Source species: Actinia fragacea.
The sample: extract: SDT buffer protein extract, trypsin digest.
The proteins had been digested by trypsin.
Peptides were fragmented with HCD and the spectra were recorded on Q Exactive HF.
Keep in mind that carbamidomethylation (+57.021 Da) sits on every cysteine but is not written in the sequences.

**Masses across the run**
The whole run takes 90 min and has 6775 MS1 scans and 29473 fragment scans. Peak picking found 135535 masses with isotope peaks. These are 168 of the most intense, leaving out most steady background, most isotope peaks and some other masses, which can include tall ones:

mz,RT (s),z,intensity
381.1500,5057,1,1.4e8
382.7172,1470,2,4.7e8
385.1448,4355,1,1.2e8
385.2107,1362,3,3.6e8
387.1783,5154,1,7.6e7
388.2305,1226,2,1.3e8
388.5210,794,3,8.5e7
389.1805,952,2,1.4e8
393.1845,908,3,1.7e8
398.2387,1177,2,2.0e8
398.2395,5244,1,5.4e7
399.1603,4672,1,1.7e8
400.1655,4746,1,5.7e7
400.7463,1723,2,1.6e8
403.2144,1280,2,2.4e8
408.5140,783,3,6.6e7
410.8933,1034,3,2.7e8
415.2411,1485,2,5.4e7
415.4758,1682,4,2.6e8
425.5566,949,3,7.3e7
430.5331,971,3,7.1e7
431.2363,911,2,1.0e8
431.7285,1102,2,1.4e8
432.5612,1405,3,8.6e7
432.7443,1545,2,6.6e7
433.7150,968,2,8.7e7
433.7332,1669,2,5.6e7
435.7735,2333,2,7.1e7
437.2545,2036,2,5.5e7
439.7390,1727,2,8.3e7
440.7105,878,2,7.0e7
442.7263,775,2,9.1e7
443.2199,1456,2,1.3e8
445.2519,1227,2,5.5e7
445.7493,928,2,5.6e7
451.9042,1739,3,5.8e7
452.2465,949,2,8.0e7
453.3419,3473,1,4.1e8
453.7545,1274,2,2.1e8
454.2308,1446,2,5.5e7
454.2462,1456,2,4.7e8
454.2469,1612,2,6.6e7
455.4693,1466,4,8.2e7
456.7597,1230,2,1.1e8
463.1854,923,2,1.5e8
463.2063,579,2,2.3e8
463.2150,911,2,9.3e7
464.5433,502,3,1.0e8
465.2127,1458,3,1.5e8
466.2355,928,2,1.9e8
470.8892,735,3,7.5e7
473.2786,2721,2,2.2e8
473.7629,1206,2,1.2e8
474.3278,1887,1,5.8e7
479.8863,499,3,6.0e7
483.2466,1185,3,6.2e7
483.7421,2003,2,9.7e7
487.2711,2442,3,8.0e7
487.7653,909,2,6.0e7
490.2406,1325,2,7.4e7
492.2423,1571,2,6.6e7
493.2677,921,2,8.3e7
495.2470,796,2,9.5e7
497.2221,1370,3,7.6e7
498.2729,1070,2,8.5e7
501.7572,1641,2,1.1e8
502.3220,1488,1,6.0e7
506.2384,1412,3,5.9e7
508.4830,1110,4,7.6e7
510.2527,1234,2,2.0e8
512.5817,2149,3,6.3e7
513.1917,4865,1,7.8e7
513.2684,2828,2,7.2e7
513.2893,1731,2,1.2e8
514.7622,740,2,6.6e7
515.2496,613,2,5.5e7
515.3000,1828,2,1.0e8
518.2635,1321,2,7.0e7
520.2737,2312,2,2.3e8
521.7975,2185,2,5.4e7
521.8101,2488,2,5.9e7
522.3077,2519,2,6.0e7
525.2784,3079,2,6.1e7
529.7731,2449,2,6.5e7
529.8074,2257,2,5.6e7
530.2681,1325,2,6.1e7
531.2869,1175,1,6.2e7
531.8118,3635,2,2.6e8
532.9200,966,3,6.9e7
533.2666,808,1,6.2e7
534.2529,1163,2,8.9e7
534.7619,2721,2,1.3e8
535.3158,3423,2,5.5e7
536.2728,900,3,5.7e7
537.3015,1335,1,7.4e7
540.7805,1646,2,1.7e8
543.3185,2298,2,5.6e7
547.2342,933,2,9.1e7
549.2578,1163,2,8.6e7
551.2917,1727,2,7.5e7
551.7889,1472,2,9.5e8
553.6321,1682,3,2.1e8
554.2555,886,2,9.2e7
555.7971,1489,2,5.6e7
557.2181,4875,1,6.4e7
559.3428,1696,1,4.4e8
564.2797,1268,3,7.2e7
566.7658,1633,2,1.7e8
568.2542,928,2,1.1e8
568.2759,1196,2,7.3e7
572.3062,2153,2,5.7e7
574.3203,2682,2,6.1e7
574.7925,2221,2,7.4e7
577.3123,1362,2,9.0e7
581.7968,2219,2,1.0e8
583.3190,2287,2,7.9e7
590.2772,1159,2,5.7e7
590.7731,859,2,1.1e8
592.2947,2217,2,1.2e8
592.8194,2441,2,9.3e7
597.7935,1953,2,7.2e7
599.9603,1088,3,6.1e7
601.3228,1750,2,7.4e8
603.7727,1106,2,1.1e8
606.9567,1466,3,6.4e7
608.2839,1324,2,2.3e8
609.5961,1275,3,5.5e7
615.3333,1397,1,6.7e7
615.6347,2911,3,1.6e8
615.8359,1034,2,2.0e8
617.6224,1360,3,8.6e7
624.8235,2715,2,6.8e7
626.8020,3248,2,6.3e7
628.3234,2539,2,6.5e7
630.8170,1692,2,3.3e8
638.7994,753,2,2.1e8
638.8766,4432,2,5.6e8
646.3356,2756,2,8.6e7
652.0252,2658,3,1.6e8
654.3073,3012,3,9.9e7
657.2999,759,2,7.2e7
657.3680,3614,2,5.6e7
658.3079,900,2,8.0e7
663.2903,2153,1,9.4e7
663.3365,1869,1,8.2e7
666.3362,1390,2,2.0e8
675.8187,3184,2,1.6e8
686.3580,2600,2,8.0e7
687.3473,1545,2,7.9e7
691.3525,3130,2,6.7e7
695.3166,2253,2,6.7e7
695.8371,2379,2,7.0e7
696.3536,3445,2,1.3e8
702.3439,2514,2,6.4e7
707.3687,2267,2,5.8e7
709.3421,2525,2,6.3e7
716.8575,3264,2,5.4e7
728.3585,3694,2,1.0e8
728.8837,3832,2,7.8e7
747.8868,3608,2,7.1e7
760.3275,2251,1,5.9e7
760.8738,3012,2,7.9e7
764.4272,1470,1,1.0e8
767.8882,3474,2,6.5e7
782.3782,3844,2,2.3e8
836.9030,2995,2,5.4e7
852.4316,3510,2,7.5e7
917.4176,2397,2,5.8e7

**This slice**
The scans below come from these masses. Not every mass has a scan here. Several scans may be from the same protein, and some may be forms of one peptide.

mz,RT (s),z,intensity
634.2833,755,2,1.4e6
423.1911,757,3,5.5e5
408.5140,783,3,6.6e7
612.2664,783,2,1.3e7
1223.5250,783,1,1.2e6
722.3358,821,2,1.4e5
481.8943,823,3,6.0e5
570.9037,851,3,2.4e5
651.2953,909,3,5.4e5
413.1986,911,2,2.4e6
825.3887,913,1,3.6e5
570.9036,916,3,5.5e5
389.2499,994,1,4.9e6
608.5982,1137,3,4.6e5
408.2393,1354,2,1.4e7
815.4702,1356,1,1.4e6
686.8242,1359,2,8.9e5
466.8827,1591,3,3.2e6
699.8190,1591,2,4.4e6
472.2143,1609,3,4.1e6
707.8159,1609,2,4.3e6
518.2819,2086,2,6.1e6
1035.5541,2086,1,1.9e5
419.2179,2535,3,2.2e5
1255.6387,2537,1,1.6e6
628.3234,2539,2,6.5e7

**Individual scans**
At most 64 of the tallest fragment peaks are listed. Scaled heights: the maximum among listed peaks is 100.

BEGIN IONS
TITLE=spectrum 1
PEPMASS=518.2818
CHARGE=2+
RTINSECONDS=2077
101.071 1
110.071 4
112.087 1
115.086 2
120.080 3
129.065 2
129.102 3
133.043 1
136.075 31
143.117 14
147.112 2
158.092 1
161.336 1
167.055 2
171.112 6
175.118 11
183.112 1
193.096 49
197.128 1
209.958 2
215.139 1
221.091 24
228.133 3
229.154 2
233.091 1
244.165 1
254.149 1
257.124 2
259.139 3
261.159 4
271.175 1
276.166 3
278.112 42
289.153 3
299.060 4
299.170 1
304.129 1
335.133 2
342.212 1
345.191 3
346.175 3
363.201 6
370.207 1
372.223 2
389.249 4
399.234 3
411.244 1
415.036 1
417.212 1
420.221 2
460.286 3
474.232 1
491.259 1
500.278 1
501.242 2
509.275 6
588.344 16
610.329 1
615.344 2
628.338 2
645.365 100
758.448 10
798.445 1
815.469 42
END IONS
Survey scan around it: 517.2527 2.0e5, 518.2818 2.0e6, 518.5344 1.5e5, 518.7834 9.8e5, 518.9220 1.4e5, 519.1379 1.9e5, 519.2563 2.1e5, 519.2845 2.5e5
Proposed peptide: GYGLGAGALTR [99%]
Annotation: int GA-CO 101.071, Imm-R-NH3 112.087, int GA 129.065, Imm-Y 136.075, int GL-CO 143.117, y1-NH3 158.092, int GL 171.112, y1 175.118, a2 193.096, int LT-H2O 197.128, int LT 215.139, b2 221.091, int GLG 228.133, int GAGA 257.124, y2-NH3 259.139, y2 276.166, b3 278.112, int GLGA 299.170, y3-NH3 372.223, y3 389.249, y9-H2O^2 399.234, y4 460.286, y5-NH3 500.278, b6-H2O 501.242, prec-H2O^2 509.275, y6 588.344, y7-NH3 628.338, y7 645.365, y8 758.448, y9-NH3 798.445, y9 815.469

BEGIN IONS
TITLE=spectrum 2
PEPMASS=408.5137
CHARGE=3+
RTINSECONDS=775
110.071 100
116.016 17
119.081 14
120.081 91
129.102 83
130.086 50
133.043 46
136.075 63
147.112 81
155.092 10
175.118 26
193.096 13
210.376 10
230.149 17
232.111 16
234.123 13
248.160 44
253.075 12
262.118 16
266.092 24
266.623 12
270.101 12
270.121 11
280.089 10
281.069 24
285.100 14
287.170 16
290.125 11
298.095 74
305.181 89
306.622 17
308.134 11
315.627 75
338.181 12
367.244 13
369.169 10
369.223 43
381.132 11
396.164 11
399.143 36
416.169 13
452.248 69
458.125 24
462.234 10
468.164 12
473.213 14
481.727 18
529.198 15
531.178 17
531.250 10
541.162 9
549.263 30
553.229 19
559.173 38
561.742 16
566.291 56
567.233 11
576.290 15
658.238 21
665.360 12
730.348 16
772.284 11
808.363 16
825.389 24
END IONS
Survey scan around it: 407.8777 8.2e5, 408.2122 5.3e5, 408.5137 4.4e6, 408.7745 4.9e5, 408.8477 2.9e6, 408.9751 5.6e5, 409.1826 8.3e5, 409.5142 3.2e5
Proposed peptide: TCHCVNFGTK [99%]
Annotation: Imm-H 110.071, Imm-F 120.081, y1-H2O 129.102, y1-NH3 130.086, Imm-C(cam) 133.043, y1 147.112, y2-H2O 230.149, int NF-CO 234.123, y2 248.160, int NF 262.118, int CH-CO 270.101, b4^2 280.089, y3-H2O 287.170, int CH 298.095, y3 305.181, b3-H2O 381.132, b3 399.143, y4 452.248, int CHC 458.125, y8-NH3^2 473.213, y8^2 481.727, a4 531.178, b4-H2O 541.162, y5-NH3 549.263, y9-NH3^2 553.229, b4 559.173, y9^2 561.742, y5 566.291, b5 658.238, y6 665.360, b6 772.284, y7-NH3 808.363, y7 825.389

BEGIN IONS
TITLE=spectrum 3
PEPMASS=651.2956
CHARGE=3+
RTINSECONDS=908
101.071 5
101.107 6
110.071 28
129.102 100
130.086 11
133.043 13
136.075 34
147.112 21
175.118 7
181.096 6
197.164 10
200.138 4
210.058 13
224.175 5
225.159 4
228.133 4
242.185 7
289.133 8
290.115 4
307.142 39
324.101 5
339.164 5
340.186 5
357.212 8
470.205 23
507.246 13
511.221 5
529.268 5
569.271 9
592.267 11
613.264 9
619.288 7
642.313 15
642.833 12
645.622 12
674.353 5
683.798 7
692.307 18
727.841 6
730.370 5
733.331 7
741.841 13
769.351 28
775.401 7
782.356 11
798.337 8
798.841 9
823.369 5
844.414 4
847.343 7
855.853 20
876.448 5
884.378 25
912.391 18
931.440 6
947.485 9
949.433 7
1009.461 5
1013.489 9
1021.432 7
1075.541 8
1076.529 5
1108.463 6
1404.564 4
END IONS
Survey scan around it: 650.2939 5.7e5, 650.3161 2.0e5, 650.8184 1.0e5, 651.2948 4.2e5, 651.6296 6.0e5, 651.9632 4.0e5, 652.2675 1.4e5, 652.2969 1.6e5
Proposed peptide: KLDSTNANSHEGEVYCK [99%]
Annotation: a1 101.107, Imm-H 110.071, y1-H2O 129.102, y1-NH3 130.086, Imm-C(cam) 133.043, Imm-Y 136.075, y1 147.112, b2-H2O 224.175, b2-NH3 225.159, b2 242.185, y2-H2O 289.133, y2-NH3 290.115, y2 307.142, int YC 324.101, b3-NH3 340.186, b3 357.212, y3 470.205, y8^2 511.221, y4 569.271, b6-NH3 642.313, prec-NH3^3 645.622, b13-NH3^2 683.798, b13^2 692.307, b7 730.370, b14-NH3^2 733.331, b14^2 741.841, y14^2 798.337, y14^2+i 798.841, b15^2 823.369, b8 844.414, y15-NH3^2 847.343, y15^2 855.853, y7 884.378, y16^2 912.391, b9 931.440, y8 1021.432, y9 1108.463

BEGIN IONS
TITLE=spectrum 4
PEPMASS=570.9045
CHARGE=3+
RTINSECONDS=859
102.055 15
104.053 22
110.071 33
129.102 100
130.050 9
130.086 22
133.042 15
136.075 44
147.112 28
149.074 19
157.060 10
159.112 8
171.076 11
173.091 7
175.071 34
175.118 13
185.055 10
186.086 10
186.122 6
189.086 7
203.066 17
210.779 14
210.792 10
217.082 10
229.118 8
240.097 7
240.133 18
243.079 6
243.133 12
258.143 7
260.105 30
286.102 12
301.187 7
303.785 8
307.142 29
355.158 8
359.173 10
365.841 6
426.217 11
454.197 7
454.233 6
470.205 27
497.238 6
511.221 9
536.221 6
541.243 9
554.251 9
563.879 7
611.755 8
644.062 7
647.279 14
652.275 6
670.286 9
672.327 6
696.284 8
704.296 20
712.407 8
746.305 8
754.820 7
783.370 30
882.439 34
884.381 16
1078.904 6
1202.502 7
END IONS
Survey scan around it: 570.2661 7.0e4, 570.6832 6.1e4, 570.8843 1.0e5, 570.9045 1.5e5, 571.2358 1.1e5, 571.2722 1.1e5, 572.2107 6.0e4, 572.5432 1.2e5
Compared with scan 3, the neutral mass is about 241.17 Da lighter. The peaks in common include that scan's y1, y2, y3, y7 and y8^2.
Proposed peptide: DSTNANSHEGEVYCK [99%]
Annotation: Imm-E 102.055, Imm-H 110.071, y1-H2O 129.102, y1-NH3 130.086, Imm-C(cam) 133.042, Imm-Y 136.075, y1 147.112, a2 175.071, b2-H2O 185.055, b2 203.066, b3-H2O 286.102, y2 307.142, y3 470.205, y8^2 511.221, y10^2 611.755, y11^2 647.279, y12^2 704.296, y13-NH3^2 746.305, y13^2 754.820, y7 884.381

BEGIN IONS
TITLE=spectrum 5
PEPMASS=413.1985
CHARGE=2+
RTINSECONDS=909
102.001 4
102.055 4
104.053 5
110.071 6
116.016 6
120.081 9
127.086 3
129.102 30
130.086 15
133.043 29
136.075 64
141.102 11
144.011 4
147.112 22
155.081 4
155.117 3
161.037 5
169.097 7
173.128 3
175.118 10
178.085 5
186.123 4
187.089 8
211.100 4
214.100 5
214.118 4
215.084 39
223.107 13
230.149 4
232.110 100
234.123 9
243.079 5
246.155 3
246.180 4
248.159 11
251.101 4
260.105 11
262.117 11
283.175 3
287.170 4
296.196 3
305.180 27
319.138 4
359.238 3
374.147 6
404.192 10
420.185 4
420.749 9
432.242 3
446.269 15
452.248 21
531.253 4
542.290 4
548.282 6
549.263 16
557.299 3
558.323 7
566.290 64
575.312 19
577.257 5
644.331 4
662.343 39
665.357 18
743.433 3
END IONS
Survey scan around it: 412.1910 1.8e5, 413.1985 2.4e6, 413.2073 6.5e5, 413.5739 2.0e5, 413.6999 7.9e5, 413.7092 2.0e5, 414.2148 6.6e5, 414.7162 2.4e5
Relative to scan 2, this peptide measures about 398.14 Da lighter. Shared peaks include scan 2's y1, y2, y3, y4, y5 and y6. Shifted by that mass: scan 2's b5 to 260.105 (b2 here), b6 to 374.147 (b3 here).
Proposed peptide: CVNFGTK [99%]
Annotation: Imm-F 120.081, y1-H2O 129.102, y1-NH3 130.086, a1 133.043, y1 147.112, int VN-CO 186.123, int VN 214.118, y2-H2O 230.149, a2 232.110, int NF-CO 234.123, y2 248.159, b2 260.105, int NF 262.117, y3-H2O 287.170, y3 305.180, int NFG 319.138, b3 374.147, prec-H2O^2 404.192, int NFGT 420.185, y4 452.248, y5-H2O 548.282, y5-NH3 549.263, y5 566.290, y6 665.357

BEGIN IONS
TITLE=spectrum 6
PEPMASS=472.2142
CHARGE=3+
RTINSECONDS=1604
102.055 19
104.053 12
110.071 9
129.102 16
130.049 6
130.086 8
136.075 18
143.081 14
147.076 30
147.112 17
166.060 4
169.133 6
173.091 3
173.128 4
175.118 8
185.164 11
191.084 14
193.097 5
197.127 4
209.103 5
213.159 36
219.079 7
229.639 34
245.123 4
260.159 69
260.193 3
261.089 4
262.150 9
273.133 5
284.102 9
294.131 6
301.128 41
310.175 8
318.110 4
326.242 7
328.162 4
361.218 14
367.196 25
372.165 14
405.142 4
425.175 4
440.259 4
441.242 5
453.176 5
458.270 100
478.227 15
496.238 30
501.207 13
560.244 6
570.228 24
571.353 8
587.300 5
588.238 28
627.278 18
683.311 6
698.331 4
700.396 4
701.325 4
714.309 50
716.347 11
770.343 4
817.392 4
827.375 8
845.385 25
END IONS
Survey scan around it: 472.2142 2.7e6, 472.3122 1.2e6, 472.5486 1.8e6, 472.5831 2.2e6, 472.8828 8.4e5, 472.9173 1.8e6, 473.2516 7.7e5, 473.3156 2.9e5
Proposed peptide: YHAESISMEGYK [99%]
Annotation: Imm-E 102.055, Imm-M 104.053, Imm-H 110.071, y1-H2O 129.102, y1-NH3 130.086, Imm-Y 136.075, y2-NH3^2 147.076, y1 147.112, int SM-CO 191.084, int HA 209.103, int SM 219.079, int ME 261.089, a2 273.133, b2 301.128, y2 310.175, int MEG 318.110, y3 367.196, b3 372.165, int SMEG 405.142, int HAES 425.175, y4-H2O 478.227, y4 496.238, b4 501.207, a5 560.244, b5-H2O 570.228, b5 588.238, y5 627.278, b6-H2O 683.311, b6 701.325, y6 714.309, b7-H2O 770.343

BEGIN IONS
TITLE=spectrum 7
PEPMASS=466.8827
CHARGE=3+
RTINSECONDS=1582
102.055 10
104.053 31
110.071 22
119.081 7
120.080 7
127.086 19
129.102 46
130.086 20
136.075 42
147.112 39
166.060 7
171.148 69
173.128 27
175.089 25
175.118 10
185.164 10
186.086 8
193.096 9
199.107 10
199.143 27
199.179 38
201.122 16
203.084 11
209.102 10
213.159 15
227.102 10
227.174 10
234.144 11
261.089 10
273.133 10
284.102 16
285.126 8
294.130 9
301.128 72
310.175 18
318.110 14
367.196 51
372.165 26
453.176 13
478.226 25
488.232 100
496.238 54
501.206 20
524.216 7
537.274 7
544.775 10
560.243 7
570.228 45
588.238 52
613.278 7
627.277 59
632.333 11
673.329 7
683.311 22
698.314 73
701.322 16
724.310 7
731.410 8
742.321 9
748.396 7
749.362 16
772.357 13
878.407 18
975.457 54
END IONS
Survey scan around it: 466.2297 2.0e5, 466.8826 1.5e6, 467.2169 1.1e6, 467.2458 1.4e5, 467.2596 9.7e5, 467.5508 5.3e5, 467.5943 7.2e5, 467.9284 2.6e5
Proposed peptide: YHAESIAMEGYK [99%]
Annotation: Imm-E 102.055, Imm-M 104.053, Imm-H 110.071, y1-H2O 129.102, y1-NH3 130.086, Imm-Y 136.075, y1 147.112, int SI-CO 173.128, int AM-CO 175.089, int SI 201.122, int AM 203.084, int HA 209.102, int ME 261.089, a2 273.133, b2 301.128, y2 310.175, int MEG 318.110, y3 367.196, b3 372.165, y4-H2O 478.226, y4 496.238, b4 501.206, a5 560.243, b5-H2O 570.228, b5 588.238, y5 627.277, a6 673.329, b6-H2O 683.311, y6 698.314, b6 701.322, b7 772.357

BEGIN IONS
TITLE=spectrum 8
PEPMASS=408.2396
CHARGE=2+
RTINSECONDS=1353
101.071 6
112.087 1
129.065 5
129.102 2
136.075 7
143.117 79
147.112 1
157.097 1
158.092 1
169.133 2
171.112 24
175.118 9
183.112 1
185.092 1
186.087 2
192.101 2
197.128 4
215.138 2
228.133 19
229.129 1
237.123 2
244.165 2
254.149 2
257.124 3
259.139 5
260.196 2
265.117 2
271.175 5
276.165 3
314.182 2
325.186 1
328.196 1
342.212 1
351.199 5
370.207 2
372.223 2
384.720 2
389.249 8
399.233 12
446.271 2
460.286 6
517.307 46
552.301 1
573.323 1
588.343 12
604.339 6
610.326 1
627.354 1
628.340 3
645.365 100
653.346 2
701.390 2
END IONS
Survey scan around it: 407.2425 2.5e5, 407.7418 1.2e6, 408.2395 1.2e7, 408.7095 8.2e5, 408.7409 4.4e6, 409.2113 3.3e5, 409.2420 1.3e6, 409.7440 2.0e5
Relative to scan 1, the neutral mass is about 220.08 Da lighter. Recurring here: scan 1's y1, y2, y3, y4, y6 and y7.
Proposed peptide: GLGAGALTR [99%]
Annotation: int GA-CO 101.071, Imm-R-NH3 112.087, int GA 129.065, a2 143.117, y1-NH3 158.092, b2 171.112, y1 175.118, int GAG 186.087, int LT-H2O 197.128, int LT 215.138, b3 228.133, int GAGA 257.124, y2-NH3 259.139, y2 276.165, y7-H2O^2 314.182, y3-NH3 372.223, y3 389.249, prec-H2O^2 399.233, y4 460.286, y5 517.307, y6 588.343, y7-H2O 627.354, y7-NH3 628.340, y7 645.365

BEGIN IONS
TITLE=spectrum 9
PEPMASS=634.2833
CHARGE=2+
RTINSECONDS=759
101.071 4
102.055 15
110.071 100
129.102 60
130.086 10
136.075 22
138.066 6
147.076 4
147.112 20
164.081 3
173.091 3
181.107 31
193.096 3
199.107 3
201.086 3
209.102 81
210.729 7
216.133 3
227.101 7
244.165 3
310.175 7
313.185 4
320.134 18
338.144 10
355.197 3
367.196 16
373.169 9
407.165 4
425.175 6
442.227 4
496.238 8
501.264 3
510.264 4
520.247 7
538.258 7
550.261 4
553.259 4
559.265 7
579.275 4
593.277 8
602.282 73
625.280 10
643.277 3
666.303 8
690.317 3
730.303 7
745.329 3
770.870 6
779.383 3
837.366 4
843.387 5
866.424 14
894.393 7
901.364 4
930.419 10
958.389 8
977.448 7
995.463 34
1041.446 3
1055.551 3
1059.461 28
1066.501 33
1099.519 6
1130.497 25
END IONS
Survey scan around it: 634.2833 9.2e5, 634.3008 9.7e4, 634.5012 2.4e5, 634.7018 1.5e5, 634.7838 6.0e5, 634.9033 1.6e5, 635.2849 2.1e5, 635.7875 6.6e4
Compared with scan 6, the neutral mass is about 147.07 Da lighter. The peaks in common include scan 6's y1, y2, y3 and y4.
Proposed peptide: HAESISM(ox)EGYK [99%]
Annotation: Imm-E 102.055, Imm-H 110.071, y1-H2O 129.102, y1-NH3 130.086, Imm-Y 136.075, y1 147.112, int AE-CO 173.091, a2 181.107, int AE 201.086, b2 209.102, y2 310.175, b3-H2O 320.134, b3 338.144, y3 367.196, b4-H2O 407.165, b4 425.175, y4 496.238, a5 510.264, b5-H2O 520.247, b5 538.258, y5-CH4SO 579.275, prec-CH4SO^2 602.282, prec-H2O^2 625.280, y5 643.277, y6-CH4SO 666.303, y6 730.303, b8-CH4SO 837.366, y7 843.387, y8-CH4SO 866.424, b9-CH4SO 894.393, b8 901.364, y8 930.419, b9 958.389, y9-CH4SO 995.463, y9-H2O 1041.446, y9 1059.461, y10-CH4SO 1066.501, y10 1130.497

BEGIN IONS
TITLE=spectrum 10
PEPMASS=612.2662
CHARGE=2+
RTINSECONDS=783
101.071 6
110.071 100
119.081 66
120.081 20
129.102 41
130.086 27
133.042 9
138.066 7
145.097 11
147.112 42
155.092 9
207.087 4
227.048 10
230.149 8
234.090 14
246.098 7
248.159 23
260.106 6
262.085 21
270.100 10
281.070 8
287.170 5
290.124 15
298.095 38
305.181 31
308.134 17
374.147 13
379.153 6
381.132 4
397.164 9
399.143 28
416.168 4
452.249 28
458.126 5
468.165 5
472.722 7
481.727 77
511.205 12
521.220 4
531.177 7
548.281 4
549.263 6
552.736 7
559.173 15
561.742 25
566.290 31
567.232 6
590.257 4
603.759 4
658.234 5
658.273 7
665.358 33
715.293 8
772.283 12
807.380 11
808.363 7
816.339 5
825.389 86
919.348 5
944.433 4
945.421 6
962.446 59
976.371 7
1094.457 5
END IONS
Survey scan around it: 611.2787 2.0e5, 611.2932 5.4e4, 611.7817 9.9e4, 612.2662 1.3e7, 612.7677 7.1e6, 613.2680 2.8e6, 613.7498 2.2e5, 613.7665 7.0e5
Same neutral mass as scan 2, at another charge and at about the same time. Shared peaks include that scan's y2, y3, y4, y5, y6, y7, y8^2 and y9^2.
Proposed peptide: TCHCVNFGTK [99%]
Annotation: Imm-H 110.071, Imm-F 120.081, y1-H2O 129.102, y1-NH3 130.086, Imm-C(cam) 133.042, y1 147.112, y2-H2O 230.149, a2 234.090, y2 248.159, int CV 260.106, b2 262.085, int CH-CO 270.100, y3-H2O 287.170, int CH 298.095, y3 305.181, int CVN 374.147, b3-H2O 381.132, int HCV 397.164, b3 399.143, y4 452.249, int CHC 458.126, y8-H2O^2 472.722, y8^2 481.727, int HCVN 511.205, a4 531.177, y5-H2O 548.281, y5-NH3 549.263, y9-H2O^2 552.736, b4 559.173, y9^2 561.742, y5 566.290, b5 658.234, y6 665.358, b6 772.283, y7-H2O 807.380, y7-NH3 808.363, y7 825.389, b7 919.348, y8-H2O 944.433, y8-NH3 945.421, y8 962.446, b8 976.371

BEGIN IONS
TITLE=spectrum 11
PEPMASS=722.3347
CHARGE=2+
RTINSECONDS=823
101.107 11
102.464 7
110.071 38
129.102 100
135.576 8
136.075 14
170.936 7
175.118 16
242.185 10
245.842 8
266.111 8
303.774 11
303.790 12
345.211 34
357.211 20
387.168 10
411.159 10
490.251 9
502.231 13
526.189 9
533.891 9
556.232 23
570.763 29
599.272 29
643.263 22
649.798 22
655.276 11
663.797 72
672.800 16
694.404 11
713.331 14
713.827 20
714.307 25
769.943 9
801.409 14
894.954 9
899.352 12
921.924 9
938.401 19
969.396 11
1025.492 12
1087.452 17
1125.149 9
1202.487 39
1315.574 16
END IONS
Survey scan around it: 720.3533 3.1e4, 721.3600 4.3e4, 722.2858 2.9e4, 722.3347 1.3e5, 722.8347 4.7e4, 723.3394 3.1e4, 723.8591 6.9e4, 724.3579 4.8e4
Proposed peptide: KLDSTNAASHDGEV [99%]
Annotation: a1 101.107, Imm-H 110.071, b2 242.185, b3 357.211, int ASHD 411.159, y5 556.232, b11^2 570.763, b12^2 599.272, y6 643.263, b13-NH3^2 655.276, b13^2 663.797, prec-H2O^2 713.331, prec-NH3^2 713.827, y7 714.307, b8 801.409, b10 1025.492, y11 1087.452, y12 1202.487, y13 1315.574

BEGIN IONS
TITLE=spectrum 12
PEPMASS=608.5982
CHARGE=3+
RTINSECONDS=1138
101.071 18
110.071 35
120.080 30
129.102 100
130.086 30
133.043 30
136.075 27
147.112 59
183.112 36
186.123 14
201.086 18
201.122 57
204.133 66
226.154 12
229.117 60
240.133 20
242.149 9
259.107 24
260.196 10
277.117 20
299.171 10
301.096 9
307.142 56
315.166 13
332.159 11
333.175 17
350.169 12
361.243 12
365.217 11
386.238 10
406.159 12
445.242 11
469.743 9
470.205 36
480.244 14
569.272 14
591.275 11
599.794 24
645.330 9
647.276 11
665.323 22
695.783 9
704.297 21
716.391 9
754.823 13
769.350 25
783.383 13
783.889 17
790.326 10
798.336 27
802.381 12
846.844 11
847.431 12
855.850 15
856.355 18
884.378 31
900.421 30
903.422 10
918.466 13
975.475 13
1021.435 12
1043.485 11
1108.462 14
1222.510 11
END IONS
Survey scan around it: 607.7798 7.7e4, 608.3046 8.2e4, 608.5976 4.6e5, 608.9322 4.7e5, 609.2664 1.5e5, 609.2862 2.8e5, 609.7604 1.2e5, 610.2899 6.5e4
Relative to scan 4, the neutral mass is about 113.08 Da heavier. Recurring here: that scan's y1, y2, y3, y7, y11^2, y12^2 and y13^2.
Proposed peptide: LDSTNANSHEGEVYCK [99%]
Annotation: Imm-H 110.071, y1-H2O 129.102, y1-NH3 130.086, Imm-C(cam) 133.043, Imm-Y 136.075, y1 147.112, a2 201.122, b2 229.117, y2 307.142, y3 470.205, y4 569.272, y11^2 647.276, y12-NH3^2 695.783, y12^2 704.297, y13^2 754.823, y14^2 798.336, y15-H2O^2 846.844, y15^2 855.850, y15^2+i 856.355, y7 884.378, y8 1021.435, y9 1108.462, y10 1222.510

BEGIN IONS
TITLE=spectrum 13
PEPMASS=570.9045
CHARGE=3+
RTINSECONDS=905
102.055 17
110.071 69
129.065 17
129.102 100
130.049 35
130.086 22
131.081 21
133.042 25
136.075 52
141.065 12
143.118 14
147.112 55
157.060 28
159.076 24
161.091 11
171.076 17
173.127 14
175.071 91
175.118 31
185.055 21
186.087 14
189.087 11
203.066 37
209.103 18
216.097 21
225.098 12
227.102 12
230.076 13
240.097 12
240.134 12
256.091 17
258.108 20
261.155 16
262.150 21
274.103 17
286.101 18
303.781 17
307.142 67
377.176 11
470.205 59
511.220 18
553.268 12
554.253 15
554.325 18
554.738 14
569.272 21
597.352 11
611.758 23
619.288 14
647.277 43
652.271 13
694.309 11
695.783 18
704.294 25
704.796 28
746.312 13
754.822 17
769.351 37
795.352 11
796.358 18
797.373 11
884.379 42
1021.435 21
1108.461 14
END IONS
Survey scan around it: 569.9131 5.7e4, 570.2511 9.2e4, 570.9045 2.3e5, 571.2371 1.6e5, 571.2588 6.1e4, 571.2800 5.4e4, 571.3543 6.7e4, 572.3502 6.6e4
The same precursor as scan 4. Recurring here: scan 4's y2, y3, y7, y8^2, y10^2, y11^2, y12^2 and y13^2.
Proposed peptide: DSTNANSHEGEVYCK [99%]
Annotation: Imm-E 102.055, Imm-H 110.071, y1-H2O 129.102, y1-NH3 130.086, Imm-C(cam) 133.042, Imm-Y 136.075, y1 147.112, int ST-CO 161.091, int ST-H2O 171.076, a2 175.071, b2-H2O 185.055, int NA 186.087, int ST 189.087, b2 203.066, int TN 216.097, int SH 225.098, b3-H2O 286.101, y2 307.142, y3 470.205, y8^2 511.220, y9^2 554.738, y4 569.272, y10^2 611.758, y11^2 647.277, y12-NH3^2 695.783, y12^2 704.294, y12^2+i 704.796, y13-NH3^2 746.312, y13^2 754.822, y7 884.379, y8 1021.435, y9 1108.461

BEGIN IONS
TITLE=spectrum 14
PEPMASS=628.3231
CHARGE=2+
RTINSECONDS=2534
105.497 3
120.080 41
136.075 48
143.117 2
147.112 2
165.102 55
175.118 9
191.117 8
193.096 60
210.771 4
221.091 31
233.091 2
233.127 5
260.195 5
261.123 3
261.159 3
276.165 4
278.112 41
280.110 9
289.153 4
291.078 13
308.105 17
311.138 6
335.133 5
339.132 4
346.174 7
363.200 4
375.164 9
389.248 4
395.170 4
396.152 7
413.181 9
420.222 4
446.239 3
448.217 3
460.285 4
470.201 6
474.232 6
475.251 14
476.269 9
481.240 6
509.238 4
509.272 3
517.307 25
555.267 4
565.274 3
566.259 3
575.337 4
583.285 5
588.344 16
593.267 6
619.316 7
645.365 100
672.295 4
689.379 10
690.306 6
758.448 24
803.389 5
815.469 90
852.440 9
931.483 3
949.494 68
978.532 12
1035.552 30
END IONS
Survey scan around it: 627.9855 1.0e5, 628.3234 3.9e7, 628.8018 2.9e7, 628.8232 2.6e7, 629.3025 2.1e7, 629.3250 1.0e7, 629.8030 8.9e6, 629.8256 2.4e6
Relative to scan 1, this peptide measures about 220.08 Da heavier. The peaks in common include that scan's y1, y2, y3, y4, y6, y7, y8 and y9.
Proposed peptide: GYGYGLGAGALTR [99%]
Annotation: Imm-Y 136.075, y1 175.118, a2 193.096, b2 221.091, y2 276.165, b3 278.112, y3 389.248, y4 460.285, y11-H2O^2 509.272, y5 517.307, y6 588.344, b6-H2O 593.267, prec-H2O^2 619.316, y7 645.365, y8 758.448, y9 815.469, y10 978.532, y11 1035.552
Probably mixed in: FCPYNVSELK (2+), giving y1 147.112, y2 260.195, b2 308.105, y4 476.269, y5 575.337, y6 689.379, y7 852.440, y8 949.494

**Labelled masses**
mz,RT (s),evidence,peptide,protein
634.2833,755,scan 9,HAESISM(ox)EGYK,Cysteine and glycine-rich protein 1-like (A0A6P8IYN5)
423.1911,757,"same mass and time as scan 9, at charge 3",HAESISM(ox)EGYK,Cysteine and glycine-rich protein 1-like (A0A6P8IYN5)
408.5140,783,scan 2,TCHCVNFGTK,Cysteine and glycine-rich protein 1-like (A0A6P8IYN5)
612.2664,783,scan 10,TCHCVNFGTK,Cysteine and glycine-rich protein 1-like (A0A6P8IYN5)
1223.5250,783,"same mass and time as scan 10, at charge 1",TCHCVNFGTK,Cysteine and glycine-rich protein 1-like (A0A6P8IYN5)
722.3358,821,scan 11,KLDSTNAASHDGEV,Cysteine and glycine-rich protein 1-like (A0A6P8IYN5)
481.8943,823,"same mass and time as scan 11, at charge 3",KLDSTNAASHDGEV,Cysteine and glycine-rich protein 1-like (A0A6P8IYN5)
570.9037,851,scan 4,DSTNANSHEGEVYCK,Cysteine and glycine-rich protein 1-like (A0A6P8IYN5)
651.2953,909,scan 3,KLDSTNANSHEGEVYCK,Cysteine and glycine-rich protein 1-like (A0A6P8IYN5)
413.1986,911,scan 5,CVNFGTK,Cysteine and glycine-rich protein 1-like (A0A6P8IYN5)
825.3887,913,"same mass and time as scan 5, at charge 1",CVNFGTK,Cysteine and glycine-rich protein 1-like (A0A6P8IYN5)
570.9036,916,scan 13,DSTNANSHEGEVYCK,Cysteine and glycine-rich protein 1-like (A0A6P8IYN5)
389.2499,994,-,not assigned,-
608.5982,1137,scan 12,LDSTNANSHEGEVYCK,Cysteine and glycine-rich protein 1-like (A0A6P8IYN5)
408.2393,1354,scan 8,GLGAGALTR,Cysteine and glycine-rich protein 1-like (A0A6P8IYN5)
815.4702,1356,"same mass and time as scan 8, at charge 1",GLGAGALTR,Cysteine and glycine-rich protein 1-like (A0A6P8IYN5)
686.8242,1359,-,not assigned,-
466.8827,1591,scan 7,YHAESIAMEGYK,Cysteine and glycine-rich protein 1-like (A0A6P8IYN5)
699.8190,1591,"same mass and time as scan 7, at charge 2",YHAESIAMEGYK,Cysteine and glycine-rich protein 1-like (A0A6P8IYN5)
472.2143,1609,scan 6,YHAESISMEGYK,Cysteine and glycine-rich protein 1-like (A0A6P8IYN5)
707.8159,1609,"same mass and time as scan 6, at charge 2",YHAESISMEGYK,Cysteine and glycine-rich protein 1-like (A0A6P8IYN5)
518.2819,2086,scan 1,GYGLGAGALTR,Cysteine and glycine-rich protein 1-like (A0A6P8IYN5)
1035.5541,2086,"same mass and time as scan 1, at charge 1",GYGLGAGALTR,Cysteine and glycine-rich protein 1-like (A0A6P8IYN5)
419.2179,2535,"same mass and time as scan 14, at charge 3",GYGYGLGAGALTR,Cysteine and glycine-rich protein 1-like (A0A6P8IYN5)
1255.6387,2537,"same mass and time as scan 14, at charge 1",GYGYGLGAGALTR,Cysteine and glycine-rich protein 1-like (A0A6P8IYN5)
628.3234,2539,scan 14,GYGYGLGAGALTR,Cysteine and glycine-rich protein 1-like (A0A6P8IYN5)

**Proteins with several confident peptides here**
- Scans 1, 2, 3, 4, 5, 6, 7, 8, 9, 10, 11, 12, 13 and 14: 12 peptides of Cysteine and glycine-rich protein 1-like (LOC116306377, A0A6P8IYN5, Actinia tenebrosa). These scans cover residues 24-35, 49-62, 66-88, 157-168 and 182-198 of its 223 residues.